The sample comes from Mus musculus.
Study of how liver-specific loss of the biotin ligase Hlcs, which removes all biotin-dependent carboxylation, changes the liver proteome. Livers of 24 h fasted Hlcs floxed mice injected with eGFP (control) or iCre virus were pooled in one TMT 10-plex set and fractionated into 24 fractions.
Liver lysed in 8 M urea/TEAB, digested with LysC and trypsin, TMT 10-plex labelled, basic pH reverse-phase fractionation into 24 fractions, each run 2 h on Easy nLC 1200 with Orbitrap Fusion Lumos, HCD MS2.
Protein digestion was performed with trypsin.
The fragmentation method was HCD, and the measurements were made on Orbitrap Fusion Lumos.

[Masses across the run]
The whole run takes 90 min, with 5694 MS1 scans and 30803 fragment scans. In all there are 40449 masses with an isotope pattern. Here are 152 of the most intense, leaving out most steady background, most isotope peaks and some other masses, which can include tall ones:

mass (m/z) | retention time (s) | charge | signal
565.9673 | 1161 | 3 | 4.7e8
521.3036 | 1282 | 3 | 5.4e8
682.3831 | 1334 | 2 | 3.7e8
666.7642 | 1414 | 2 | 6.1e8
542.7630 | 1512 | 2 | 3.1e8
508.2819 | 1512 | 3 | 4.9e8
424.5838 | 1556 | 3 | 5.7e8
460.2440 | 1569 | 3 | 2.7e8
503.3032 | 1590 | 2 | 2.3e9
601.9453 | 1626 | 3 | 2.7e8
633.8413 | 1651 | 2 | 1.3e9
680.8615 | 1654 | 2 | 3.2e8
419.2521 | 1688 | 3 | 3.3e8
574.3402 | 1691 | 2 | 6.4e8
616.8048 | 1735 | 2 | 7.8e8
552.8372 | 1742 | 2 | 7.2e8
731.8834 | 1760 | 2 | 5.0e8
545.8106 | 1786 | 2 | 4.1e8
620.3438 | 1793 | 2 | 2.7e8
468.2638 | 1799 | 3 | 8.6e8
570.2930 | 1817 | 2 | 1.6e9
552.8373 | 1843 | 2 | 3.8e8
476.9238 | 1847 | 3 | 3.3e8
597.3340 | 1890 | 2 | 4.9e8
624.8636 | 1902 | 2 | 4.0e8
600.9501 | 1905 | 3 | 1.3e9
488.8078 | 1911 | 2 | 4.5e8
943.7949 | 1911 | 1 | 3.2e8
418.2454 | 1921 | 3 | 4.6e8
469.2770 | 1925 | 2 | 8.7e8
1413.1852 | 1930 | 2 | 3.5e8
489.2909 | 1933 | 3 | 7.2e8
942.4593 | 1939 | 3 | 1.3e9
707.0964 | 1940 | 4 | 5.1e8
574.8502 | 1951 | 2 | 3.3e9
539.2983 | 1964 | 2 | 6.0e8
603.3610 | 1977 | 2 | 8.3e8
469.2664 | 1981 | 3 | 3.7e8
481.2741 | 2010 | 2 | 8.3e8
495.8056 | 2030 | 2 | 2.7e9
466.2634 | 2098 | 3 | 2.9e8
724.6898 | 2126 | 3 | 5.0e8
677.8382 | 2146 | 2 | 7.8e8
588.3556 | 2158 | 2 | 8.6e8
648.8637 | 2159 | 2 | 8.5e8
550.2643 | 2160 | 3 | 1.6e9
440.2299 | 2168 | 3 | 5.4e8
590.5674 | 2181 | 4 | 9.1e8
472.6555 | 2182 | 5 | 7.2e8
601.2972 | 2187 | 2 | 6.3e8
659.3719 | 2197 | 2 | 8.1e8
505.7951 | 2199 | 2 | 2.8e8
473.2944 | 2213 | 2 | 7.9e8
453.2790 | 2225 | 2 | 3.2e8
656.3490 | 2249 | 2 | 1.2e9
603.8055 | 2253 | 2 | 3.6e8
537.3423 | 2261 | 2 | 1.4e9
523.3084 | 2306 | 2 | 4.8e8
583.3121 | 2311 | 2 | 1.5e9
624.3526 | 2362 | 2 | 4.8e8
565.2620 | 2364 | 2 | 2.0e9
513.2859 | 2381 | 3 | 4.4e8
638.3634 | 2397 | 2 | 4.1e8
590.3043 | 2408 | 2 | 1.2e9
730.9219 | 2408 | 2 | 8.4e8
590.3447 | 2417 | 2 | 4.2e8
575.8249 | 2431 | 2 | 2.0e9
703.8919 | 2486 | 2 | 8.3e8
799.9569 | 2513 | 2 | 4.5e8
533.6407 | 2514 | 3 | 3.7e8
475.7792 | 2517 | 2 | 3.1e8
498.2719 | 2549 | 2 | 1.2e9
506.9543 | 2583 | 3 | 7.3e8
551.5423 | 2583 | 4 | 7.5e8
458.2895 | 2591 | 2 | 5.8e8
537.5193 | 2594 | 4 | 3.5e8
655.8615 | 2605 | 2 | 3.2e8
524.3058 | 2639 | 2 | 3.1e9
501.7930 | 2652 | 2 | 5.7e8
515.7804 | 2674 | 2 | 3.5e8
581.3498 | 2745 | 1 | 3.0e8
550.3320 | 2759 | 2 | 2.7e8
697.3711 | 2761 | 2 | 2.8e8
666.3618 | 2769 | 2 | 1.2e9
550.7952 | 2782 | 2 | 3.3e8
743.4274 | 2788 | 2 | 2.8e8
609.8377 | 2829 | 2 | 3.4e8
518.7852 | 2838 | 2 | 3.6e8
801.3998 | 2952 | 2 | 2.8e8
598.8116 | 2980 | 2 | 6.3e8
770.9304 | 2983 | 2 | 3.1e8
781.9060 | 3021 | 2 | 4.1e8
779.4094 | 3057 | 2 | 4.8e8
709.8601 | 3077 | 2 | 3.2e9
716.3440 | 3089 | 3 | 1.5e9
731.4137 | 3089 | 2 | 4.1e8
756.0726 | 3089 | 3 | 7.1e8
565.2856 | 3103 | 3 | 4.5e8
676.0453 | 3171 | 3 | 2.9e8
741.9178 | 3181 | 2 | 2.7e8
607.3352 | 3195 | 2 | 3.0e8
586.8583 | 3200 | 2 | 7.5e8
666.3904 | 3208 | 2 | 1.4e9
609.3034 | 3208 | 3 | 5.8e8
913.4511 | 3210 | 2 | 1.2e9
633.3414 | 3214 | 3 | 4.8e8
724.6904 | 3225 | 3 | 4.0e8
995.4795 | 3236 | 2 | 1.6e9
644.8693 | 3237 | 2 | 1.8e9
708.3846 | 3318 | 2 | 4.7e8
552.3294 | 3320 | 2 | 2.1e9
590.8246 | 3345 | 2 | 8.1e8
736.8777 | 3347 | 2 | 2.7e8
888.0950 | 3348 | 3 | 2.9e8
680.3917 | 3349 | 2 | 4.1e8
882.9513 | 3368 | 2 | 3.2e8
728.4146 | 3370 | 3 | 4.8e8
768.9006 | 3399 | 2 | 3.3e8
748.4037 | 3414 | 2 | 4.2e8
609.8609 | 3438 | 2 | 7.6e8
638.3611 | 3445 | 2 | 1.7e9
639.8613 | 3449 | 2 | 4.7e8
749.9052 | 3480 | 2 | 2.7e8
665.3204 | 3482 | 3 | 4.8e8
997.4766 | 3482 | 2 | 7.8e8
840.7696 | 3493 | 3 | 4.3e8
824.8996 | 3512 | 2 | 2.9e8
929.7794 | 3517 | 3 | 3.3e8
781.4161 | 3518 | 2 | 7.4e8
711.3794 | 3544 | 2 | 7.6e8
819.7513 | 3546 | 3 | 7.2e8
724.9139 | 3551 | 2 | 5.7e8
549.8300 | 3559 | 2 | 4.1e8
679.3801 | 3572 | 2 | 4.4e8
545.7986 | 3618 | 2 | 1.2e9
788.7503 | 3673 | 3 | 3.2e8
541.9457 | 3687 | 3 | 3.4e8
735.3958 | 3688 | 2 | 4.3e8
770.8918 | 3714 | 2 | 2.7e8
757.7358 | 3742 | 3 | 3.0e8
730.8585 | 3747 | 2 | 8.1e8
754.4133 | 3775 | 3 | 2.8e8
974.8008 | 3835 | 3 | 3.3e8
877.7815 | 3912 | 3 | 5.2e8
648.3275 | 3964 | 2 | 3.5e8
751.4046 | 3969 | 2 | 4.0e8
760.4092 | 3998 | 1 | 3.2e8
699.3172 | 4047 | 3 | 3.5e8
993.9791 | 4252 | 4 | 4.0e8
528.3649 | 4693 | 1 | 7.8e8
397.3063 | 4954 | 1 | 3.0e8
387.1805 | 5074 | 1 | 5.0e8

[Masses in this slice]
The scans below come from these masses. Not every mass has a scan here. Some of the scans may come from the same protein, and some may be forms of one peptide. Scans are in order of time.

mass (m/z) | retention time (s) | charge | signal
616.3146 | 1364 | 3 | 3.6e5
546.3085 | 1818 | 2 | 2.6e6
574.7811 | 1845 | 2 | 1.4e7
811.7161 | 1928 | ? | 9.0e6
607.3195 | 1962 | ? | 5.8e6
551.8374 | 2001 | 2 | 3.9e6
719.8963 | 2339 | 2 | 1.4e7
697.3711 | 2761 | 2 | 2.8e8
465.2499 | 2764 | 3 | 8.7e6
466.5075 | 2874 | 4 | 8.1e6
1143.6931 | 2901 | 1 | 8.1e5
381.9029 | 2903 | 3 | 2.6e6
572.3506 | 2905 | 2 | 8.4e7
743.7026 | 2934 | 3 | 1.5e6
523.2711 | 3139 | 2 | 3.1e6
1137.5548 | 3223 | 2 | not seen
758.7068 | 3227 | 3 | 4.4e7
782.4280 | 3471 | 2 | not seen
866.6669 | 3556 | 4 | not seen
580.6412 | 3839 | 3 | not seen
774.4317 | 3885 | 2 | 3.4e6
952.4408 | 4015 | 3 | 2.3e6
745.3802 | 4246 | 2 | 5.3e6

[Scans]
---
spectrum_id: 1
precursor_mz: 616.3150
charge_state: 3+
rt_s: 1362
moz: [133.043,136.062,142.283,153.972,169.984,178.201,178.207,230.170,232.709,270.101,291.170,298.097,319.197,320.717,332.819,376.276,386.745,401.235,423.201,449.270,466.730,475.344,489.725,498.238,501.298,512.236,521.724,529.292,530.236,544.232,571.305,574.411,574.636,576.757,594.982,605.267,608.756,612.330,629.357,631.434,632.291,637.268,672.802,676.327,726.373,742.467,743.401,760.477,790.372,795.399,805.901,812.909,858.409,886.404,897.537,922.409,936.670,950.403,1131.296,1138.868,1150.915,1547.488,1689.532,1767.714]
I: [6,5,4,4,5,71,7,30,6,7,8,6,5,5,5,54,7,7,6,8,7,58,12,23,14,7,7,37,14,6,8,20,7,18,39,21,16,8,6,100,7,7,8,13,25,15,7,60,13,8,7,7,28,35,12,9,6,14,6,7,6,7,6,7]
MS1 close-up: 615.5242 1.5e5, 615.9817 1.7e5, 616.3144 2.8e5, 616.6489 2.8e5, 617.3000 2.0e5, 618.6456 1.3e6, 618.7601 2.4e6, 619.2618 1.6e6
Call: [TMT6plex]-NGQM[Oxidation]NC[Carbamidomethyl]HEGVVK[TMT6plex] (confident, 99%)
Protein: Ribonuclease 4 (Rnase4, Q9JJH1)
Fragment matches:
m/z 133.043: imm. C(cam)
m/z 230.170: tag ion
m/z 270.101: internal C[Carbamidomethyl]H-CO
m/z 298.097: internal C[Carbamidomethyl]H
m/z 376.276: y1
m/z 401.235: b2
m/z 423.201: internal HEGV
m/z 449.270: y6++
m/z 475.344: y2
m/z 501.298: a3
m/z 529.292: b3
m/z 544.232: b7++
m/z 574.411: y3
m/z 594.982: precursor-CH4SO+++
m/z 608.756: b8++
m/z 612.330: b4-CH4SO
m/z 631.434: y4
m/z 637.268: b9++
m/z 676.327: b4
m/z 726.373: b5-CH4SO
m/z 742.467: y5-H2O
m/z 760.477: y5
m/z 790.372: b5
m/z 886.404: b6-CH4SO
m/z 897.537: y6
m/z 922.409: a6
m/z 950.403: b6

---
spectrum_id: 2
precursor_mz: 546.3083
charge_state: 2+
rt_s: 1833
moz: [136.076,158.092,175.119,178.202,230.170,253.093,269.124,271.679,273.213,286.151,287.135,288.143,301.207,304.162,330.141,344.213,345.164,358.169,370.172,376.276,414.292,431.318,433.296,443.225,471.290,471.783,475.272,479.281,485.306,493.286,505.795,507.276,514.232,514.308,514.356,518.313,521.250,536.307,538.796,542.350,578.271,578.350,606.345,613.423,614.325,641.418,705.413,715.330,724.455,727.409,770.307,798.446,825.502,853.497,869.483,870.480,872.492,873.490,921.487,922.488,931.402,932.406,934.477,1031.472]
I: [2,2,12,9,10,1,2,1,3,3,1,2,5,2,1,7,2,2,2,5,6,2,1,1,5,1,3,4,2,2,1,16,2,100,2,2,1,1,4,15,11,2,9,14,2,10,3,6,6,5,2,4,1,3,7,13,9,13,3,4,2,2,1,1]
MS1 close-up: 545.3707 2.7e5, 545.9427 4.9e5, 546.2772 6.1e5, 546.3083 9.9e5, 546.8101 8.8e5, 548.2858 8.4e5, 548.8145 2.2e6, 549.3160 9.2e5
Call: [TMT6plex]-ALQVM[Oxidation]ER (confident, 99%)
Protein: Small ribosomal subunit protein mS27 (Mrps27, Q8BK72)
Fragment matches:
m/z 158.092: y1-NH3
m/z 175.119: y1
m/z 230.170: tag ion
m/z 273.213: a1
m/z 286.151: y2-H2O
m/z 287.135: y2-NH3
m/z 301.207: b1
m/z 304.162: y2
m/z 414.292: b2
m/z 514.308: precursor-CH4SO++
m/z 514.356: a3
m/z 542.350: b3
m/z 613.423: a4
m/z 614.325: y5-CH4SO
m/z 641.418: b4
m/z 724.455: b5-CH4SO
m/z 727.409: y6-CH4SO
m/z 853.497: b6-CH4SO

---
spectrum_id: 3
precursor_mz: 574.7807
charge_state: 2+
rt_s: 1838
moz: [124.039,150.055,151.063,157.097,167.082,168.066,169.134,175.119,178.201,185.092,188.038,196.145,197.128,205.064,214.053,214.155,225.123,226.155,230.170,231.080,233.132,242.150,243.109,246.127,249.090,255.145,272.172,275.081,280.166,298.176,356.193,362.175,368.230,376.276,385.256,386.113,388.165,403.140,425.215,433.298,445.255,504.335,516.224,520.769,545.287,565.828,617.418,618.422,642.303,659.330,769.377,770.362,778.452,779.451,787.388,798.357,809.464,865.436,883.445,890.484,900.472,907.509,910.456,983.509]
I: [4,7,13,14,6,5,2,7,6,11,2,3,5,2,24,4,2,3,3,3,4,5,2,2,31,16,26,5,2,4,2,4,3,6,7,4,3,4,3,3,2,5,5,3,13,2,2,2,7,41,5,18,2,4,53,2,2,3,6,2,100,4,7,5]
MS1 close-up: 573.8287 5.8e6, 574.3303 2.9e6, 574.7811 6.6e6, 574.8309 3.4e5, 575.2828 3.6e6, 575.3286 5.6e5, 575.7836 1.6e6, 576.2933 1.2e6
Call: TM[Oxidation]LQNC[Carbamidomethyl]LPR (confident, 99%)
Protein: 2-hydroxyacyl-CoA lyase 1 (Hacl1, Q9QXE0)
Fragment matches:
m/z 175.119: y1
m/z 185.092: b2-CH4SO
m/z 214.155: internal LQ-CO
m/z 231.080: b2-H2O
m/z 242.150: internal LQ
m/z 243.109: internal QN
m/z 249.090: b2
m/z 255.145: y2-NH3
m/z 272.172: y2
m/z 275.081: internal NC[Carbamidomethyl]
m/z 298.176: b3-CH4SO
m/z 356.193: internal LQN
m/z 362.175: b3
m/z 368.230: y3-NH3
m/z 385.256: y3
m/z 388.165: internal NC[Carbamidomethyl]L
m/z 403.140: internal QNC[Carbamidomethyl]
m/z 516.224: internal LQNC[Carbamidomethyl]
m/z 545.287: y4
m/z 642.303: y5-NH3
m/z 659.330: y5
m/z 770.362: y6-NH3
m/z 787.388: y6
m/z 883.445: y7-NH3
m/z 900.472: y7
m/z 983.509: y8-CH4SO

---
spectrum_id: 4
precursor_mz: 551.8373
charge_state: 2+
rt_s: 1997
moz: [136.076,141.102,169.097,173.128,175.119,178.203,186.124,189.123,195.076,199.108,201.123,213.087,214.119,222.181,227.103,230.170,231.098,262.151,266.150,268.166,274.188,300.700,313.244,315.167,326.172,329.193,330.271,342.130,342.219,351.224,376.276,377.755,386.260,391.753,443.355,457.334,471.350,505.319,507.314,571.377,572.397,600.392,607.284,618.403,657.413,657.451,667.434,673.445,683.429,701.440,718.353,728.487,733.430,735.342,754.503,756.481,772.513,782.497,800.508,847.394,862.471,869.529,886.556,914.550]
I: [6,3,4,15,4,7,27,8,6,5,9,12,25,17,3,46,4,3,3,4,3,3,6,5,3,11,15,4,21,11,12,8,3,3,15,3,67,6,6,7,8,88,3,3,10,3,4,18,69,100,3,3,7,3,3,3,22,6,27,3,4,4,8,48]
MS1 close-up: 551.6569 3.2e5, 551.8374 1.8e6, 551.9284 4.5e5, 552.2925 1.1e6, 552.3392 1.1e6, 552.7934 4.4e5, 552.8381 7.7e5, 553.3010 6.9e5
Call: K[TMT6plex]IETVNVA (likely, 70%)
Protein: GTP-binding protein (Ifi47, Q61635), if the peptide is right
Fragment matches:
m/z 173.128: internal TV-CO
m/z 186.124: internal VN-CO
m/z 189.123: y2
m/z 201.123: internal TV
m/z 213.087: internal ET-H2O
m/z 214.119: internal VN
m/z 230.170: tag ion
m/z 231.098: internal ET
m/z 315.167: internal TVN
m/z 330.271: a1
m/z 342.219: b4-H2O++
m/z 351.224: b4++
m/z 391.753: b5-H2O++
m/z 443.355: a2
m/z 471.350: b2
m/z 507.314: b7++
m/z 572.397: a3
m/z 600.392: b3
m/z 673.445: a4
m/z 683.429: b4-H2O
m/z 701.440: b4
m/z 772.513: a5
m/z 782.497: b5-H2O
m/z 800.508: b5
m/z 886.556: a6
m/z 914.550: b6

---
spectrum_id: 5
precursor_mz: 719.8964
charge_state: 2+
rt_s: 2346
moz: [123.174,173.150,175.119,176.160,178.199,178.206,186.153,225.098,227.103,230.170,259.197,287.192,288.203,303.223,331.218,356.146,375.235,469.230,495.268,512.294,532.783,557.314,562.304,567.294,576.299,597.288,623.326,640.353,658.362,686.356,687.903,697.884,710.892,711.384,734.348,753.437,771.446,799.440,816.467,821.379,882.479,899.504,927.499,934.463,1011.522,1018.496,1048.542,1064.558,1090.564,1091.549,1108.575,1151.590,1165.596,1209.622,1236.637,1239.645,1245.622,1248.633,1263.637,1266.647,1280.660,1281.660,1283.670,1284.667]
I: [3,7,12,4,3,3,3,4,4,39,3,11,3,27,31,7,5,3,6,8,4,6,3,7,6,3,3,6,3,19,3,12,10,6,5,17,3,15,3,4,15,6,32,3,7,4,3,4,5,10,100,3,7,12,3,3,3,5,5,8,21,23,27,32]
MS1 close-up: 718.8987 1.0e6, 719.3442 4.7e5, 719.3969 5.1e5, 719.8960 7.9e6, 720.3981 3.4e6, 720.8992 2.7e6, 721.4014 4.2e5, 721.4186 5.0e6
Call: [TMT6plex]-TPEELQHSLR (confident, 99%)
Protein: 2-hydroxyacyl-CoA lyase 1 (Hacl1, Q9QXE0)
Fragment matches:
m/z 175.119: y1
m/z 225.098: internal HS
m/z 227.103: internal PE
m/z 230.170: tag ion
m/z 288.203: y2
m/z 303.223: a1
m/z 331.218: b1
m/z 356.146: internal PEE
m/z 375.235: y3
m/z 469.230: internal PEEL
m/z 495.268: y4-NH3
m/z 512.294: y4
m/z 532.783: b7++
m/z 557.314: b3
m/z 567.294: b8-H2O++
m/z 576.299: b8++
m/z 597.288: internal PEELQ
m/z 623.326: y5-NH3
m/z 640.353: y5
m/z 658.362: a4
m/z 686.356: b4
m/z 710.892: precursor-H2O++
m/z 711.384: precursor-NH3++
m/z 734.348: internal PEELQH
m/z 753.437: y6
m/z 771.446: a5
m/z 799.440: b5
m/z 882.479: y7
m/z 899.504: a6
m/z 927.499: b6
m/z 1011.522: y8
m/z 1064.558: b7
m/z 1090.564: y9-H2O
m/z 1091.549: y9-NH3
m/z 1108.575: y9
m/z 1151.590: b8

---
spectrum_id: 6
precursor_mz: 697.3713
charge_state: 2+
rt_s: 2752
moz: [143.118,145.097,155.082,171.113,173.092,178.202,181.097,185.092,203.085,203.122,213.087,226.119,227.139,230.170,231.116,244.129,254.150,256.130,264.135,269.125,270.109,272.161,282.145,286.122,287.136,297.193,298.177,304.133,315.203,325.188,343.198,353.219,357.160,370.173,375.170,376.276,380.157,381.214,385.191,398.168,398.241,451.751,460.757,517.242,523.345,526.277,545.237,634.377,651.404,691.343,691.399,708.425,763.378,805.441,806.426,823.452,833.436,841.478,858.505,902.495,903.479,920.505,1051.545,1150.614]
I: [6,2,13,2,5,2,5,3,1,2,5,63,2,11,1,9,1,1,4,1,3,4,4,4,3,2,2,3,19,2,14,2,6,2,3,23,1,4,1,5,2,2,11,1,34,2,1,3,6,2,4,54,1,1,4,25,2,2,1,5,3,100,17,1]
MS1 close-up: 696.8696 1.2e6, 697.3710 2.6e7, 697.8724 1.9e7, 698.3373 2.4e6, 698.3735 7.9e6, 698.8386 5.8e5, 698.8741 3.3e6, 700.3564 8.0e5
Call: ATAVMPDGQFK[TMT6plex] (confident, 99%)
Protein: Peroxiredoxin-1 (Prdx1, P35700)
Fragment matches:
m/z 143.118: internal AV-CO
m/z 145.097: a2
m/z 155.082: b2-H2O
m/z 171.113: internal AV
m/z 173.092: b2
m/z 185.092: internal PD-CO
m/z 203.122: internal VM-CO
m/z 213.087: internal PD
m/z 226.119: b3-H2O
m/z 230.170: tag ion
m/z 231.116: internal VM
m/z 244.129: b3
m/z 254.150: internal TAV-H2O
m/z 270.109: internal PDG
m/z 272.161: internal TAV
m/z 315.203: a4
m/z 325.188: b4-H2O
m/z 343.198: b4
m/z 376.276: y1
m/z 398.168: internal PDGQ
m/z 451.751: y6-H2O++
m/z 460.757: y6++
m/z 523.345: y2
m/z 526.277: y7++
m/z 545.237: internal PDGQF
m/z 634.377: y3-NH3
m/z 651.404: y3
m/z 691.399: y4-NH3
m/z 708.425: y4
m/z 805.441: y5-H2O
m/z 806.426: y5-NH3
m/z 823.452: y5
m/z 902.495: y6-H2O
m/z 903.479: y6-NH3
m/z 920.505: y6
m/z 1051.545: y7
m/z 1150.614: y8

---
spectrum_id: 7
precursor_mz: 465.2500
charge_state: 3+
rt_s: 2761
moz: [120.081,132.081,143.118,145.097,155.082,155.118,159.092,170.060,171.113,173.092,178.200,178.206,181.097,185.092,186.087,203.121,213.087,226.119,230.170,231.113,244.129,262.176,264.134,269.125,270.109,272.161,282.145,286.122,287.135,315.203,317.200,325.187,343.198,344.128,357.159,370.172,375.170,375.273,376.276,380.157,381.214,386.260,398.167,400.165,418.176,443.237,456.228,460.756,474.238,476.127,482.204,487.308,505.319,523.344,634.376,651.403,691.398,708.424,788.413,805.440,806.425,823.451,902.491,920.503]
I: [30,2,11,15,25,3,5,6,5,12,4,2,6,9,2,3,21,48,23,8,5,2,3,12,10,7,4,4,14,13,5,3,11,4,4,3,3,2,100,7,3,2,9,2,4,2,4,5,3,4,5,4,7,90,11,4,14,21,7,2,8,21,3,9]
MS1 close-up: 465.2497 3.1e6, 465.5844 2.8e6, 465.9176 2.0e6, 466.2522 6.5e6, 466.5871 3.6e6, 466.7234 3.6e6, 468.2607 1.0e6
Same neutral mass as scan 6, in a different charge state and at about the same time. Recurring here: scan 6's b4, y1, y2, y3, y4, y5, y6 and y6++.
Call: ATAVMPDGQFK[TMT6plex] (confident, 99%)
Protein: Peroxiredoxin-1 (Prdx1, P35700)
Fragment matches:
m/z 120.081: imm. F
m/z 143.118: internal AV-CO
m/z 145.097: a2
m/z 155.082: b2-H2O
m/z 171.113: internal AV
m/z 173.092: b2
m/z 185.092: internal PD-CO
m/z 186.087: internal GQ
m/z 213.087: internal PD
m/z 226.119: b3-H2O
m/z 230.170: tag ion
m/z 244.129: b3
m/z 262.176: y2++
m/z 270.109: internal PDG
m/z 272.161: internal TAV
m/z 315.203: a4
m/z 325.187: b4-H2O
m/z 343.198: b4
m/z 344.128: internal MPD
m/z 376.276: y1
m/z 398.167: internal PDGQ
m/z 456.228: b5-H2O
m/z 460.756: y6++
m/z 474.238: b5
m/z 523.344: y2
m/z 634.376: y3-NH3
m/z 651.403: y3
m/z 691.398: y4-NH3
m/z 708.424: y4
m/z 805.440: y5-H2O
m/z 806.425: y5-NH3
m/z 823.451: y5
m/z 902.491: y6-H2O
m/z 920.503: y6

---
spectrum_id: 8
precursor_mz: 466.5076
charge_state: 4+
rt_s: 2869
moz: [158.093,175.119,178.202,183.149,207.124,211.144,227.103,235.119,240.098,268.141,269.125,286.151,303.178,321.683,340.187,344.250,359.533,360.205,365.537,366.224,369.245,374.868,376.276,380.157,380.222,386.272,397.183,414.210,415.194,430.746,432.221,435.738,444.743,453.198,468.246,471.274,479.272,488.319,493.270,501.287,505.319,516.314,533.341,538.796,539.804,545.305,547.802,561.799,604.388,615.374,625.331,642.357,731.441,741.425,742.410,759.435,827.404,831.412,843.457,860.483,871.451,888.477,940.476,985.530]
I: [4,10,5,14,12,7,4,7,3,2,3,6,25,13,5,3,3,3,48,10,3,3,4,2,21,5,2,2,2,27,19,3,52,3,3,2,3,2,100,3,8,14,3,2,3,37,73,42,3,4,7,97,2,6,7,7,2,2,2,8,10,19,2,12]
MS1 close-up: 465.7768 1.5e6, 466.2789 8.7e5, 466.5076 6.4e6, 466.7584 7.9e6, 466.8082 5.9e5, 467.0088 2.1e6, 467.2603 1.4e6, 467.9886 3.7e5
Call: [TMT6plex]-RFPEEPHVPLEQR (confident, 99%)
Protein: 5'(3')-deoxyribonucleotidase, cytosolic type (Nt5c, Q9JM14)
Fragment matches:
m/z 158.093: y1-NH3
m/z 175.119: y1
m/z 183.149: internal PL-CO
m/z 207.124: internal PH-CO
m/z 211.144: internal PL
m/z 227.103: internal PE
m/z 235.119: internal PH
m/z 286.151: y2-NH3
m/z 303.178: y2
m/z 321.683: y5++
m/z 340.187: internal PLE
m/z 374.868: b7+++
m/z 380.222: b4++
m/z 386.272: b1
m/z 414.210: y3-H2O
m/z 415.194: y3-NH3
m/z 430.746: y7-H2O++
m/z 432.221: y3
m/z 435.738: b5-H2O++
m/z 444.743: b5++
m/z 453.198: internal PEEP
m/z 468.246: internal PLEQ
m/z 479.272: y8-H2O++
m/z 493.270: b6++
m/z 516.314: b2-NH3
m/z 533.341: b2
m/z 545.305: y4
m/z 561.799: b7++
m/z 625.331: y5-NH3
m/z 642.357: y5
m/z 731.441: a4
m/z 741.425: y6
m/z 742.410: b4-NH3
m/z 759.435: b4
m/z 860.483: y7-H2O
m/z 871.451: b5-NH3
m/z 888.477: b5
m/z 985.530: b6

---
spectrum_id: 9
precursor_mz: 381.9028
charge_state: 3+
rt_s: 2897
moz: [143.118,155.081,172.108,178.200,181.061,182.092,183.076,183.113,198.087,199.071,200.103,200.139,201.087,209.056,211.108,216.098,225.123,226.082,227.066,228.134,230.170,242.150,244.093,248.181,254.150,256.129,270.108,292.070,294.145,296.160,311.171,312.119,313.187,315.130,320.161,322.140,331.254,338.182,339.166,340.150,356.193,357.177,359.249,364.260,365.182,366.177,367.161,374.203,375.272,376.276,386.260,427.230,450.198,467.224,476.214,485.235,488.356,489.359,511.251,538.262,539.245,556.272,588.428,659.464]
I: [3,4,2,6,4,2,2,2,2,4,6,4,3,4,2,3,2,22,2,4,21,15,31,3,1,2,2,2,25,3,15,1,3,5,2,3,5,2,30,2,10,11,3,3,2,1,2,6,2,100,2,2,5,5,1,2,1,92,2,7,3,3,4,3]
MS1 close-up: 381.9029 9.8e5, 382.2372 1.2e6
Call: ENLQAVLK[TMT6plex] (confident, 99%)
Protein: Acylcarnitine hydrolase (Ces2c, Q91WG0)
Fragment matches:
m/z 172.108: internal QA-CO
m/z 200.103: internal QA
m/z 200.139: internal NL-CO
m/z 216.098: a2
m/z 226.082: b2-H2O
m/z 227.066: b2-NH3
m/z 228.134: internal NL
m/z 230.170: tag ion
m/z 242.150: internal LQ
m/z 244.093: b2
m/z 313.187: internal LQA
m/z 339.166: b3-H2O
m/z 340.150: b3-NH3
m/z 356.193: internal NLQ
m/z 357.177: b3
m/z 359.249: y1-NH3
m/z 376.276: y1
m/z 427.230: internal NLQA
m/z 467.224: b4-H2O
m/z 485.235: b4
m/z 489.359: y2
m/z 538.262: b5-H2O
m/z 539.245: b5-NH3
m/z 556.272: b5
m/z 588.428: y3
m/z 659.464: y4

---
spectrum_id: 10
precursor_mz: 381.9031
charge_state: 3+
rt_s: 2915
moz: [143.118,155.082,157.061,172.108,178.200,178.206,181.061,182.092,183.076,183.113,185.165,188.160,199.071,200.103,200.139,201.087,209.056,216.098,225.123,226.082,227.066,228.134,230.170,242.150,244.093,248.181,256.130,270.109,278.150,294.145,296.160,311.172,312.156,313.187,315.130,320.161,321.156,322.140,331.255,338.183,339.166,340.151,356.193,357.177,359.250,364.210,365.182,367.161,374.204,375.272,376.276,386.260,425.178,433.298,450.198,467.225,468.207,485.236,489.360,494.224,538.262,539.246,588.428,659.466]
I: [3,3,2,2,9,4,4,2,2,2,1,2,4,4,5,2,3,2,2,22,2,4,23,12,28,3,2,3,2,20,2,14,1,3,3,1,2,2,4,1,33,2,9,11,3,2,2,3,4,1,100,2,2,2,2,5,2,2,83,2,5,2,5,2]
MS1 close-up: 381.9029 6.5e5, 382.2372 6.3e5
The same precursor as scan 9 and at about the same time. Shared peaks include scan 9's b2, b3, b4, y1, y2, y3 and y4.
Call: ENLQAVLK[TMT6plex] (confident, 99%)
Protein: Acylcarnitine hydrolase (Ces2c, Q91WG0)
Fragment matches:
m/z 172.108: internal QA-CO
m/z 200.103: internal QA
m/z 200.139: internal NL-CO
m/z 216.098: a2
m/z 226.082: b2-H2O
m/z 227.066: b2-NH3
m/z 228.134: internal NL
m/z 230.170: tag ion
m/z 242.150: internal LQ
m/z 244.093: b2
m/z 313.187: internal LQA
m/z 339.166: b3-H2O
m/z 340.151: b3-NH3
m/z 356.193: internal NLQ
m/z 357.177: b3
m/z 359.250: y1-NH3
m/z 376.276: y1
m/z 467.225: b4-H2O
m/z 468.207: b4-NH3
m/z 485.236: b4
m/z 489.360: y2
m/z 538.262: b5-H2O
m/z 539.246: b5-NH3
m/z 588.428: y3
m/z 659.466: y4

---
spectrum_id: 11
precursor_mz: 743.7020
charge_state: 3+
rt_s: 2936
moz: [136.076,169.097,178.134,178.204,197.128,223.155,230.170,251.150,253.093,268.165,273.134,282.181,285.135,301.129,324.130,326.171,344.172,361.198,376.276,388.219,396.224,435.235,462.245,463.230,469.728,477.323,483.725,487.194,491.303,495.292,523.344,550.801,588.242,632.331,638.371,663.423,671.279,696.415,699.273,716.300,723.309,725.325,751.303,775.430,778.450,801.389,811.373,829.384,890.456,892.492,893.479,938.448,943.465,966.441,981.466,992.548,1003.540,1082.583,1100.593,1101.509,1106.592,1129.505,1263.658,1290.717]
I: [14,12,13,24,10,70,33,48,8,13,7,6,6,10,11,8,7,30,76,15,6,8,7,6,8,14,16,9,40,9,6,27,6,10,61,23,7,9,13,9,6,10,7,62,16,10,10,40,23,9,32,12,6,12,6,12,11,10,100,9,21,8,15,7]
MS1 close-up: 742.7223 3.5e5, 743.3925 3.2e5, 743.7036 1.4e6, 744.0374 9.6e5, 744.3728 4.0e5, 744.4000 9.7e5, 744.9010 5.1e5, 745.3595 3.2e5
Call: HLQTYGEHYPLDHFDK[TMT6plex] (confident, 99%)
Protein: a variant or close relative of 2-oxoisovalerate dehydrogenase subunit alpha, mitochondrial (Bckdha, P50136)
Fragment matches:
m/z 136.076: imm. Y
m/z 223.155: a2
m/z 230.170: tag ion
m/z 251.150: b2
m/z 253.093: internal DH
m/z 273.134: internal HY-CO
m/z 285.135: internal HF
m/z 301.129: internal HY
m/z 324.130: internal GEH
m/z 326.171: internal PLD
m/z 361.198: b3-H2O
m/z 376.276: y1
m/z 388.219: y4++
m/z 462.245: b4-H2O
m/z 463.230: b4-NH3
m/z 483.725: b8++
m/z 487.194: internal YGEH
m/z 491.303: y2
m/z 550.801: y7++
m/z 632.331: y8++
m/z 638.371: y3
m/z 725.325: internal PLDHFD
m/z 775.430: y4
m/z 801.389: a7
m/z 811.373: b7-H2O
m/z 829.384: b7
m/z 890.456: y5
m/z 938.448: a8
m/z 966.441: b8
m/z 981.466: y14-NH3++
m/z 1003.540: y6
m/z 1082.583: y7-H2O
m/z 1100.593: y7
m/z 1101.509: a9
m/z 1129.505: b9
m/z 1263.658: y8

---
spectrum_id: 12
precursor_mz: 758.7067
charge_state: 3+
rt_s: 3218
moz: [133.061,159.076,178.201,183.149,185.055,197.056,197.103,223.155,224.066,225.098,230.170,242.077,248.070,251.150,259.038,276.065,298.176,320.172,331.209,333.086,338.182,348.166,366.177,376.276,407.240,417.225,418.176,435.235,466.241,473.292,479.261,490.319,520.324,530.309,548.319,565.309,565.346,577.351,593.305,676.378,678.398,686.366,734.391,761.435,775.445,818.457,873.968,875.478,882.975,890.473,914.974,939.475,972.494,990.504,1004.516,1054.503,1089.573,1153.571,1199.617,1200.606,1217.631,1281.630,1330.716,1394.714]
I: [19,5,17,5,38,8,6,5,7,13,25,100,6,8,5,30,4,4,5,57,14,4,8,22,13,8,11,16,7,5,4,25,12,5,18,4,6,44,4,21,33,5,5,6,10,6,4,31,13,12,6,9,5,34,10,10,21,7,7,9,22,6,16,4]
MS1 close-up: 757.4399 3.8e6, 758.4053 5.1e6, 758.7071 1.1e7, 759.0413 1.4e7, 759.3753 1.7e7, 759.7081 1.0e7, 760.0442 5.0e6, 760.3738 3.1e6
Call: DC[Carbamidomethyl]GIPLSHLQVDGGM[Oxidation]TSNK[TMT6plex] (confident, 99%)
Protein: Glycerol kinase (Gk, Q64516)
Fragment matches:
m/z 230.170: tag ion
m/z 248.070: a2
m/z 276.065: b2
m/z 298.176: internal PLS
m/z 320.172: internal LSH-H2O
m/z 333.086: b3
m/z 338.182: internal LSH
m/z 376.276: y1
m/z 435.235: internal PLSH
m/z 466.241: internal SHLQ
m/z 473.292: y2-NH3
m/z 490.319: y2
m/z 548.319: internal PLSHL
m/z 577.351: y3
m/z 676.378: internal PLSHLQ
m/z 678.398: y4
m/z 761.435: y5-CH4SO
m/z 818.457: y6-CH4SO
m/z 875.478: y7-CH4SO
m/z 882.975: y15-CH4SO++
m/z 914.974: y15++
m/z 939.475: y7
m/z 990.504: y8-CH4SO
m/z 1054.503: y8
m/z 1089.573: y9-CH4SO
m/z 1153.571: y9
m/z 1217.631: y10-CH4SO
m/z 1281.630: y10
m/z 1330.716: y11-CH4SO
m/z 1394.714: y11

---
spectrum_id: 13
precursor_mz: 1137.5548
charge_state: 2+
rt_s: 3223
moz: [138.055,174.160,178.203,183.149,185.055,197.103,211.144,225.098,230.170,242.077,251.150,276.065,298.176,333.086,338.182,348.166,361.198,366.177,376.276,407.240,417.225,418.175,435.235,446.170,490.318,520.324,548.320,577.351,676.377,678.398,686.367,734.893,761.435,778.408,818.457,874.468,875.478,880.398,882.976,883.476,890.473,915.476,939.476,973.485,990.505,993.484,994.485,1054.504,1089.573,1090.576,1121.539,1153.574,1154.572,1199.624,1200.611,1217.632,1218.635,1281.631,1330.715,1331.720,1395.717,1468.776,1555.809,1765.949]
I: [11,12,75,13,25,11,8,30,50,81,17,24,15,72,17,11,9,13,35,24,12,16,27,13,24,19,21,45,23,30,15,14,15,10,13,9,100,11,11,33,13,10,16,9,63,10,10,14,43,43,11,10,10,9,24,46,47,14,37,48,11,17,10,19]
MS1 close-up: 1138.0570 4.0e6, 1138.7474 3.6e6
Same neutral mass as scan 12, at another charge and at about the same time. Recurring here: scan 12's y1, y2, y3, y4, y7, y8, y9 and y10.
Call: DC[Carbamidomethyl]GIPLSHLQVDGGM[Oxidation]TSNK[TMT6plex] (confident, 99%)
Protein: Glycerol kinase (Gk, Q64516)
Fragment matches:
m/z 230.170: tag ion
m/z 276.065: b2
m/z 298.176: internal PLS
m/z 333.086: b3
m/z 338.182: internal LSH
m/z 376.276: y1
m/z 418.175: a4
m/z 435.235: internal PLSH
m/z 446.170: b4
m/z 490.318: y2
m/z 548.320: internal PLSHL
m/z 577.351: y3
m/z 676.377: internal PLSHLQ
m/z 678.398: y4
m/z 761.435: y5-CH4SO
m/z 818.457: y6-CH4SO
m/z 875.478: y7-CH4SO
m/z 880.398: b8
m/z 939.476: y7
m/z 990.505: y8-CH4SO
m/z 993.484: b9
m/z 994.485: b9 iso1
m/z 1054.504: y8
m/z 1089.573: y9-CH4SO
m/z 1090.576: y9-CH4SO iso1
m/z 1121.539: b10
m/z 1153.574: y9
m/z 1154.572: y9 iso1
m/z 1217.632: y10-CH4SO
m/z 1218.635: y10-CH4SO iso1
m/z 1281.631: y10
m/z 1330.715: y11-CH4SO
m/z 1331.720: y11-CH4SO iso1

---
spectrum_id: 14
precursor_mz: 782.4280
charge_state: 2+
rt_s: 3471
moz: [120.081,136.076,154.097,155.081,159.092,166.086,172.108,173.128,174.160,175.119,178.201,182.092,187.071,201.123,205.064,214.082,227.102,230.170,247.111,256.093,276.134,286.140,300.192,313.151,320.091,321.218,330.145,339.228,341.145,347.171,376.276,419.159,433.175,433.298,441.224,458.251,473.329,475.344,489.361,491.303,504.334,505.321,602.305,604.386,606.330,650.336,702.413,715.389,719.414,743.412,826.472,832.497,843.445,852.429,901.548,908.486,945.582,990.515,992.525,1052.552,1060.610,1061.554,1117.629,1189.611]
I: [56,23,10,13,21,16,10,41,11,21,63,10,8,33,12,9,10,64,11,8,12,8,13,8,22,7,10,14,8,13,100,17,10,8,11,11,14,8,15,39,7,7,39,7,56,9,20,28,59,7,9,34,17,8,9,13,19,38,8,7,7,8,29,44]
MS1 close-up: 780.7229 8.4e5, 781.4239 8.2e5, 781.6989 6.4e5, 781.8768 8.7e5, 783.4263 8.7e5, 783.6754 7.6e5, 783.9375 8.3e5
Call: TVVM[Oxidation]GDLLIDDK[TMT6plex] (confident, 99%)
Protein: 5'(3')-deoxyribonucleotidase, cytosolic type (Nt5c, Q9JM14)
Fragment matches:
m/z 173.128: a2
m/z 201.123: b2
m/z 230.170: tag ion
m/z 286.140: internal GDL
m/z 300.192: b3
m/z 320.091: internal M[Oxidation]GD
m/z 376.276: y1
m/z 419.159: internal VM[Oxidation]GD
m/z 433.175: internal M[Oxidation]GDL
m/z 491.303: y2
m/z 606.330: y3
m/z 719.414: y4
m/z 832.497: y5
m/z 945.582: y6
m/z 1060.610: y7
m/z 1117.629: y8

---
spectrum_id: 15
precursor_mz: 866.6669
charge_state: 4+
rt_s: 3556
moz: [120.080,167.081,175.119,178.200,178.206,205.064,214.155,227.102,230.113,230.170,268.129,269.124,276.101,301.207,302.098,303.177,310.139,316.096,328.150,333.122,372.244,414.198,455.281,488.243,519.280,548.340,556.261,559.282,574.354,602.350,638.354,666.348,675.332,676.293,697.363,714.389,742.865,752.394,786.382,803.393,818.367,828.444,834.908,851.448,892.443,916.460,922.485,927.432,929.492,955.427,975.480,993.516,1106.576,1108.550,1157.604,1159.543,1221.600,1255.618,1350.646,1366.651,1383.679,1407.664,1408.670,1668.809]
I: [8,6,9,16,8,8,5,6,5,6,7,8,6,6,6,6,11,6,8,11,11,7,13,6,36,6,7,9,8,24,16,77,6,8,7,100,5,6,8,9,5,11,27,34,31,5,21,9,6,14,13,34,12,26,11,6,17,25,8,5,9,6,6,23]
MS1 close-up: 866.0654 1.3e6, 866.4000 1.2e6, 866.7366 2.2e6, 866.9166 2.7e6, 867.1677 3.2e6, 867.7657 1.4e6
Call: [TMT6plex]-AAM[Oxidation]FPETLDEGM[Oxidation]QIPSTQFDAAHPTNVQR (confident, 99%)
Protein: Catenin beta-1 (Ctnnb1, Q02248)
Fragment matches:
m/z 120.080: imm. F
m/z 175.119: y1
m/z 205.064: internal GM[Oxidation]
m/z 227.102: internal PE
m/z 230.113: internal TQ
m/z 230.170: tag ion
m/z 276.101: internal M[Oxidation]Q
m/z 301.207: b1
m/z 302.098: internal DEG
m/z 303.177: y2
m/z 310.139: internal PET-H2O
m/z 328.150: internal PET
m/z 333.122: internal GM[Oxidation]Q
m/z 372.244: b2
m/z 414.198: internal PSTQ
m/z 455.281: b3-CH4SO
m/z 519.280: b3
m/z 556.261: internal PETLD
m/z 602.350: b4-CH4SO
m/z 638.354: a4
m/z 666.348: b4
m/z 676.293: internal PSTQFD
m/z 697.363: y6-NH3
m/z 714.389: y6
m/z 742.865: y13++
m/z 786.382: y14++
m/z 828.444: b6-CH4SO
m/z 834.908: y15++
m/z 851.448: y7
m/z 892.443: b6
m/z 922.485: y8
m/z 929.492: b7-CH4SO
m/z 975.480: b7-H2O
m/z 993.516: y9
m/z 1106.576: b8
m/z 1108.550: y10
m/z 1157.604: b9-CH4SO
m/z 1221.600: b9
m/z 1255.618: y11
m/z 1350.646: b10
m/z 1366.651: y12-NH3
m/z 1383.679: y12
m/z 1407.664: b11
m/z 1408.670: b11 iso1
m/z 1668.809: y15

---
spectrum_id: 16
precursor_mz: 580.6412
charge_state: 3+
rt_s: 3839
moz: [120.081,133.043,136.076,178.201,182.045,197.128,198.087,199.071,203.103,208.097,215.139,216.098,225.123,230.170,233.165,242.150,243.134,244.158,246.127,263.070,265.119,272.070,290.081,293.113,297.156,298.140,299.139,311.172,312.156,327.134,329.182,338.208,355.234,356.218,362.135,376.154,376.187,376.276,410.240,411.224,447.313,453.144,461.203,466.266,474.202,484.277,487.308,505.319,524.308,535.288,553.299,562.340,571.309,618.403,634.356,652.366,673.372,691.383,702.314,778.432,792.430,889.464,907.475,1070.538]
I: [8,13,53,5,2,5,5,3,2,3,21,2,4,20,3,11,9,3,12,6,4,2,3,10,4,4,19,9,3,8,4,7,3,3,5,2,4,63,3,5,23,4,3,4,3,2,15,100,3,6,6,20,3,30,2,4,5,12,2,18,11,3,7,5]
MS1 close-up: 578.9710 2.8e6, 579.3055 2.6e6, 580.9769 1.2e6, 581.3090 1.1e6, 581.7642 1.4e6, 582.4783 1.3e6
Call: EILQSVYEC[Carbamidomethyl]IEK[TMT6plex] (confident, 99%)
Protein: Glycerol kinase (Gk, Q64516)
Fragment matches:
m/z 133.043: imm. C(cam)
m/z 136.076: imm. Y
m/z 198.087: internal QS-H2O
m/z 215.139: a2
m/z 216.098: internal QS
m/z 225.123: b2-H2O
m/z 230.170: tag ion
m/z 242.150: internal LQ
m/z 243.134: b2
m/z 244.158: y2-H2O++
m/z 265.119: internal YE-CO
m/z 272.070: internal EC[Carbamidomethyl]-H2O
m/z 290.081: internal EC[Carbamidomethyl]
m/z 293.113: internal YE
m/z 311.172: internal LQS-H2O
m/z 329.182: internal LQS
m/z 338.208: b3-H2O
m/z 355.234: internal ILQ
m/z 356.218: b3
m/z 376.276: y1
m/z 453.144: internal YEC[Carbamidomethyl]
m/z 466.266: b4-H2O
m/z 484.277: b4
m/z 487.308: y2-H2O
m/z 505.319: y2
m/z 553.299: b5-H2O
m/z 571.309: b5
m/z 618.403: y3
m/z 652.366: b6-H2O
m/z 778.432: y4
m/z 889.464: y5-H2O
m/z 907.475: y5
m/z 1070.538: y6

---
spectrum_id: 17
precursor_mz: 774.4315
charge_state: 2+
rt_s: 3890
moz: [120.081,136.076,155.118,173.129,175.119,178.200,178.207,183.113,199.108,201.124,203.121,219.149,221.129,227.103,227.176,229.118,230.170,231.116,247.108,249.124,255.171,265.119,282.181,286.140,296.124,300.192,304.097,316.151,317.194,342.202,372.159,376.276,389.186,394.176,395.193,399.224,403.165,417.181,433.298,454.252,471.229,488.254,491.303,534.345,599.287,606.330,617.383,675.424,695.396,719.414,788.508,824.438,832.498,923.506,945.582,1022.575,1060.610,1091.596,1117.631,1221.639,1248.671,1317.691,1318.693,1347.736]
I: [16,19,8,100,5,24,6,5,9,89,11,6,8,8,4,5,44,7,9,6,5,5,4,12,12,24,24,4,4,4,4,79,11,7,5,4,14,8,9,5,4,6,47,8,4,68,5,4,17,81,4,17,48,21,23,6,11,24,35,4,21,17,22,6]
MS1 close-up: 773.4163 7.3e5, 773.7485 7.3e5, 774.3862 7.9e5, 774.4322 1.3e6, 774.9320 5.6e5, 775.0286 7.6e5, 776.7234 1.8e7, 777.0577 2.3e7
Against scan 14, the neutral mass is about 15.99 Da lighter. Recurring here: scan 14's y1, y2, y3, y4, y5, y6, y7 and y8.
Call: TVVMGDLLIDDK[TMT6plex] (confident, 99%)
Protein: 5'(3')-deoxyribonucleotidase, cytosolic type (Nt5c, Q9JM14)
Fragment matches:
m/z 173.129: a2
m/z 183.113: b2-H2O
m/z 201.124: b2
m/z 203.121: internal VM-CO
m/z 227.176: internal LL
m/z 229.118: internal DL
m/z 230.170: tag ion
m/z 231.116: internal VM
m/z 282.181: b3-H2O
m/z 286.140: internal GDL
m/z 300.192: b3
m/z 304.097: internal MGD
m/z 342.202: internal DLL
m/z 376.276: y1
m/z 399.224: internal GDLL
m/z 403.165: internal VMGD
m/z 417.181: internal MGDL
m/z 488.254: b5
m/z 491.303: y2
m/z 606.330: y3
m/z 719.414: y4
m/z 832.498: y5
m/z 945.582: y6
m/z 1060.610: y7
m/z 1117.631: y8
m/z 1248.671: y9
m/z 1347.736: y10

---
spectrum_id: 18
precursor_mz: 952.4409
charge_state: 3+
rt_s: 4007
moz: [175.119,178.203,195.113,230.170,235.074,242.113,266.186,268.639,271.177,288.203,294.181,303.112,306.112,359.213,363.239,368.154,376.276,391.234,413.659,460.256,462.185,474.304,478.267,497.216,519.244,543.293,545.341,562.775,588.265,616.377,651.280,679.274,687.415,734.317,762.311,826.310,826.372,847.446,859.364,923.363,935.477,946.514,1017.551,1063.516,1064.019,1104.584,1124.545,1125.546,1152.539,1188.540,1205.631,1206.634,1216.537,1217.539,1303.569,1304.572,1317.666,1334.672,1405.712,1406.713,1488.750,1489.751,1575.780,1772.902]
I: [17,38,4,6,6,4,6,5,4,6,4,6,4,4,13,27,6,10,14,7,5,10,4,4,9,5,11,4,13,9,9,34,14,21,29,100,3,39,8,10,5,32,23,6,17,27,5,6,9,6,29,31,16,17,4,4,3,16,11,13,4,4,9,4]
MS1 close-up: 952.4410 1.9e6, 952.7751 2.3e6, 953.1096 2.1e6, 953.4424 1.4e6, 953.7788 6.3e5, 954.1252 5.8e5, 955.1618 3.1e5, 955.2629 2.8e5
Call: [TMT6plex]-EC[Carbamidomethyl]C[Carbamidomethyl]M[Oxidation]PPPVSM[Oxidation]AETSAVC[Carbamidomethyl]AAASVLR (confident, 99%)
Protein: 2-hydroxyacyl-CoA lyase 1 (Hacl1, Q9QXE0)
Fragment matches:
m/z 175.119: y1
m/z 195.113: internal PP
m/z 230.170: tag ion
m/z 235.074: internal SM[Oxidation]
m/z 271.177: y2-NH3
m/z 288.203: y2
m/z 294.181: internal PPV
m/z 303.112: internal C[Carbamidomethyl]AA
m/z 306.112: internal SM[Oxidation]A
m/z 359.213: b1
m/z 391.234: internal PPPV
m/z 474.304: y4
m/z 478.267: internal PPPVS
m/z 519.244: b2
m/z 545.341: y5
m/z 616.377: y6
m/z 651.280: a3
m/z 679.274: b3
m/z 687.415: y7
m/z 762.311: b4-CH4SO
m/z 826.310: b4
m/z 847.446: y8
m/z 859.364: b5-CH4SO
m/z 923.363: b5
m/z 946.514: y9
m/z 1017.551: y10
m/z 1104.584: y11
m/z 1152.539: b8-CH4SO
m/z 1188.540: a8
m/z 1205.631: y12
m/z 1206.634: y12 iso1
m/z 1216.537: b8
m/z 1217.539: b8 iso1
m/z 1303.569: b9
m/z 1304.572: b9 iso1
m/z 1334.672: y13
m/z 1405.712: y14
m/z 1406.713: y14 iso1
m/z 1488.750: y15-CH4SO
m/z 1489.751: y15-CH4SO iso1
m/z 1575.780: y16-CH4SO

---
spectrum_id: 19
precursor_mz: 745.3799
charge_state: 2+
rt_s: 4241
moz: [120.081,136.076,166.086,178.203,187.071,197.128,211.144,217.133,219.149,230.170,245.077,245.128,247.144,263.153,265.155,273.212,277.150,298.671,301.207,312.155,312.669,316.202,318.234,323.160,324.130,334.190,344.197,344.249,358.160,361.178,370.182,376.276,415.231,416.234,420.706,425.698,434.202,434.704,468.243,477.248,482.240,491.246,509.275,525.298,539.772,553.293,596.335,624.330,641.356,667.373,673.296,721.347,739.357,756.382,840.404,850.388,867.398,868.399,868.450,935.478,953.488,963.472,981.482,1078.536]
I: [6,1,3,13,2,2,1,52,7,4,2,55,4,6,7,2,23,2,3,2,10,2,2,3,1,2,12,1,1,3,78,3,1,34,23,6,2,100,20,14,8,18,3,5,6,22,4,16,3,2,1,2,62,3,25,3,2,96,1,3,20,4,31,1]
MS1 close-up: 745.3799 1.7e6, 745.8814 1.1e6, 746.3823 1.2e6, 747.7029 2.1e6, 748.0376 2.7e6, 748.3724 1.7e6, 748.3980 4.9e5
Call: [TMT6plex]-ADHADEIPFVF (confident, 99%)
Protein: Acylcarnitine hydrolase (Ces2c, Q91WG0)
Fragment matches:
m/z 120.081: imm. F
m/z 166.086: y1
m/z 187.071: internal AD
m/z 211.144: internal IP
m/z 217.133: internal PF-CO
m/z 230.170: tag ion
m/z 245.077: internal DE
m/z 245.128: internal PF
m/z 247.144: y2-H2O
m/z 265.155: y2
m/z 273.212: a1
m/z 301.207: b1
m/z 324.130: internal DHA
m/z 344.197: internal PFV
m/z 358.160: internal DEI
m/z 361.178: b5-H2O++
m/z 370.182: b5++
m/z 416.234: b2
m/z 425.698: b6-H2O++
m/z 434.704: b6++
m/z 482.240: b7-H2O++
m/z 491.246: b7++
m/z 509.275: y4
m/z 525.298: a3
m/z 539.772: b8++
m/z 553.293: b3
m/z 596.335: a4
m/z 624.330: b4
m/z 721.347: b5-H2O
m/z 739.357: b5
m/z 840.404: a6
m/z 850.388: b6-H2O
m/z 868.399: b6
m/z 953.488: a7
m/z 963.472: b7-H2O
m/z 981.482: b7
m/z 1078.536: b8

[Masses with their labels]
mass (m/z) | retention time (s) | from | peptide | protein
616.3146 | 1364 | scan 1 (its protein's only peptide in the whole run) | [TMT6plex]-NGQM[Oxidation]NC[Carbamidomethyl]HEGVVK[TMT6plex] | Rnase4 (rests on one peptide)
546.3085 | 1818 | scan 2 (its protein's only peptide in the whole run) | [TMT6plex]-ALQVM[Oxidation]ER | Mrps27 (rests on one peptide)
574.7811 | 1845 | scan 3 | TM[Oxidation]LQNC[Carbamidomethyl]LPR | Hacl1
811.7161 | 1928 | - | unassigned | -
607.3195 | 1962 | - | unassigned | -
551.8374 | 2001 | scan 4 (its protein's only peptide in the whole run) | K[TMT6plex]IETVNVA (uncertain) | Ifi47, if the peptide is right (rests on one peptide)
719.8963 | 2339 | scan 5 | [TMT6plex]-TPEELQHSLR | Hacl1
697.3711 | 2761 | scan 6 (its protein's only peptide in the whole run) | ATAVMPDGQFK[TMT6plex] | Prdx1 (rests on one peptide)
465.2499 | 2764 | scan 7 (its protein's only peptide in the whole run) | ATAVMPDGQFK[TMT6plex] | Prdx1 (rests on one peptide)
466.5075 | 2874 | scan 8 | [TMT6plex]-RFPEEPHVPLEQR | Nt5c
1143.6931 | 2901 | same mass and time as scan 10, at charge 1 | ENLQAVLK[TMT6plex] | Ces2c
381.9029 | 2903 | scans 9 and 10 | ENLQAVLK[TMT6plex] | Ces2c
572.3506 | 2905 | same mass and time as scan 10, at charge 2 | ENLQAVLK[TMT6plex] | Ces2c
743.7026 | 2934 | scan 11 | HLQTYGEHYPLDHFDK[TMT6plex] | a variant or close relative of Bckdha
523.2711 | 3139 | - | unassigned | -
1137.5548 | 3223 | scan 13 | DC[Carbamidomethyl]GIPLSHLQVDGGM[Oxidation]TSNK[TMT6plex] | Gk
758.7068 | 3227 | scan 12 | DC[Carbamidomethyl]GIPLSHLQVDGGM[Oxidation]TSNK[TMT6plex] | Gk
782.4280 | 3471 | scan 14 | TVVM[Oxidation]GDLLIDDK[TMT6plex] | Nt5c
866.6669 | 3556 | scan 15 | [TMT6plex]-AAM[Oxidation]FPETLDEGM[Oxidation]QIPSTQFDAAHPTNVQR | Ctnnb1
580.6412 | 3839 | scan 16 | EILQSVYEC[Carbamidomethyl]IEK[TMT6plex] | Gk
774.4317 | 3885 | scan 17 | TVVMGDLLIDDK[TMT6plex] | Nt5c
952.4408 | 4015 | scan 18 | [TMT6plex]-EC[Carbamidomethyl]C[Carbamidomethyl]M[Oxidation]PPPVSM[Oxidation]AETSAVC[Carbamidomethyl]AAASVLR | Hacl1
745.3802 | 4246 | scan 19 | [TMT6plex]-ADHADEIPFVF | Ces2c

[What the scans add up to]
- Scans 3, 5 and 18: 3 peptides of 2-hydroxyacyl-CoA lyase 1 (Hacl1, Q9QXE0). These scans cover residues 191-214, 410-418 and 537-546 of its 581 residues.
- Scans 8, 14 and 17: 2 peptides of 5'(3')-deoxyribonucleotidase, cytosolic type (Nt5c, Q9JM14). These scans cover residues 31-43 and 137-148 of its 200 residues.
- Scans 9, 10 and 19: 2 peptides of Acylcarnitine hydrolase (Ces2c, Q91WG0). These scans cover residues 368-375 and 457-467 of its 561 residues.
- Scans 12, 13 and 16: 2 peptides of Glycerol kinase (Gk, Q64516). These scans cover residues 59-70 and 420-438 of its 559 residues.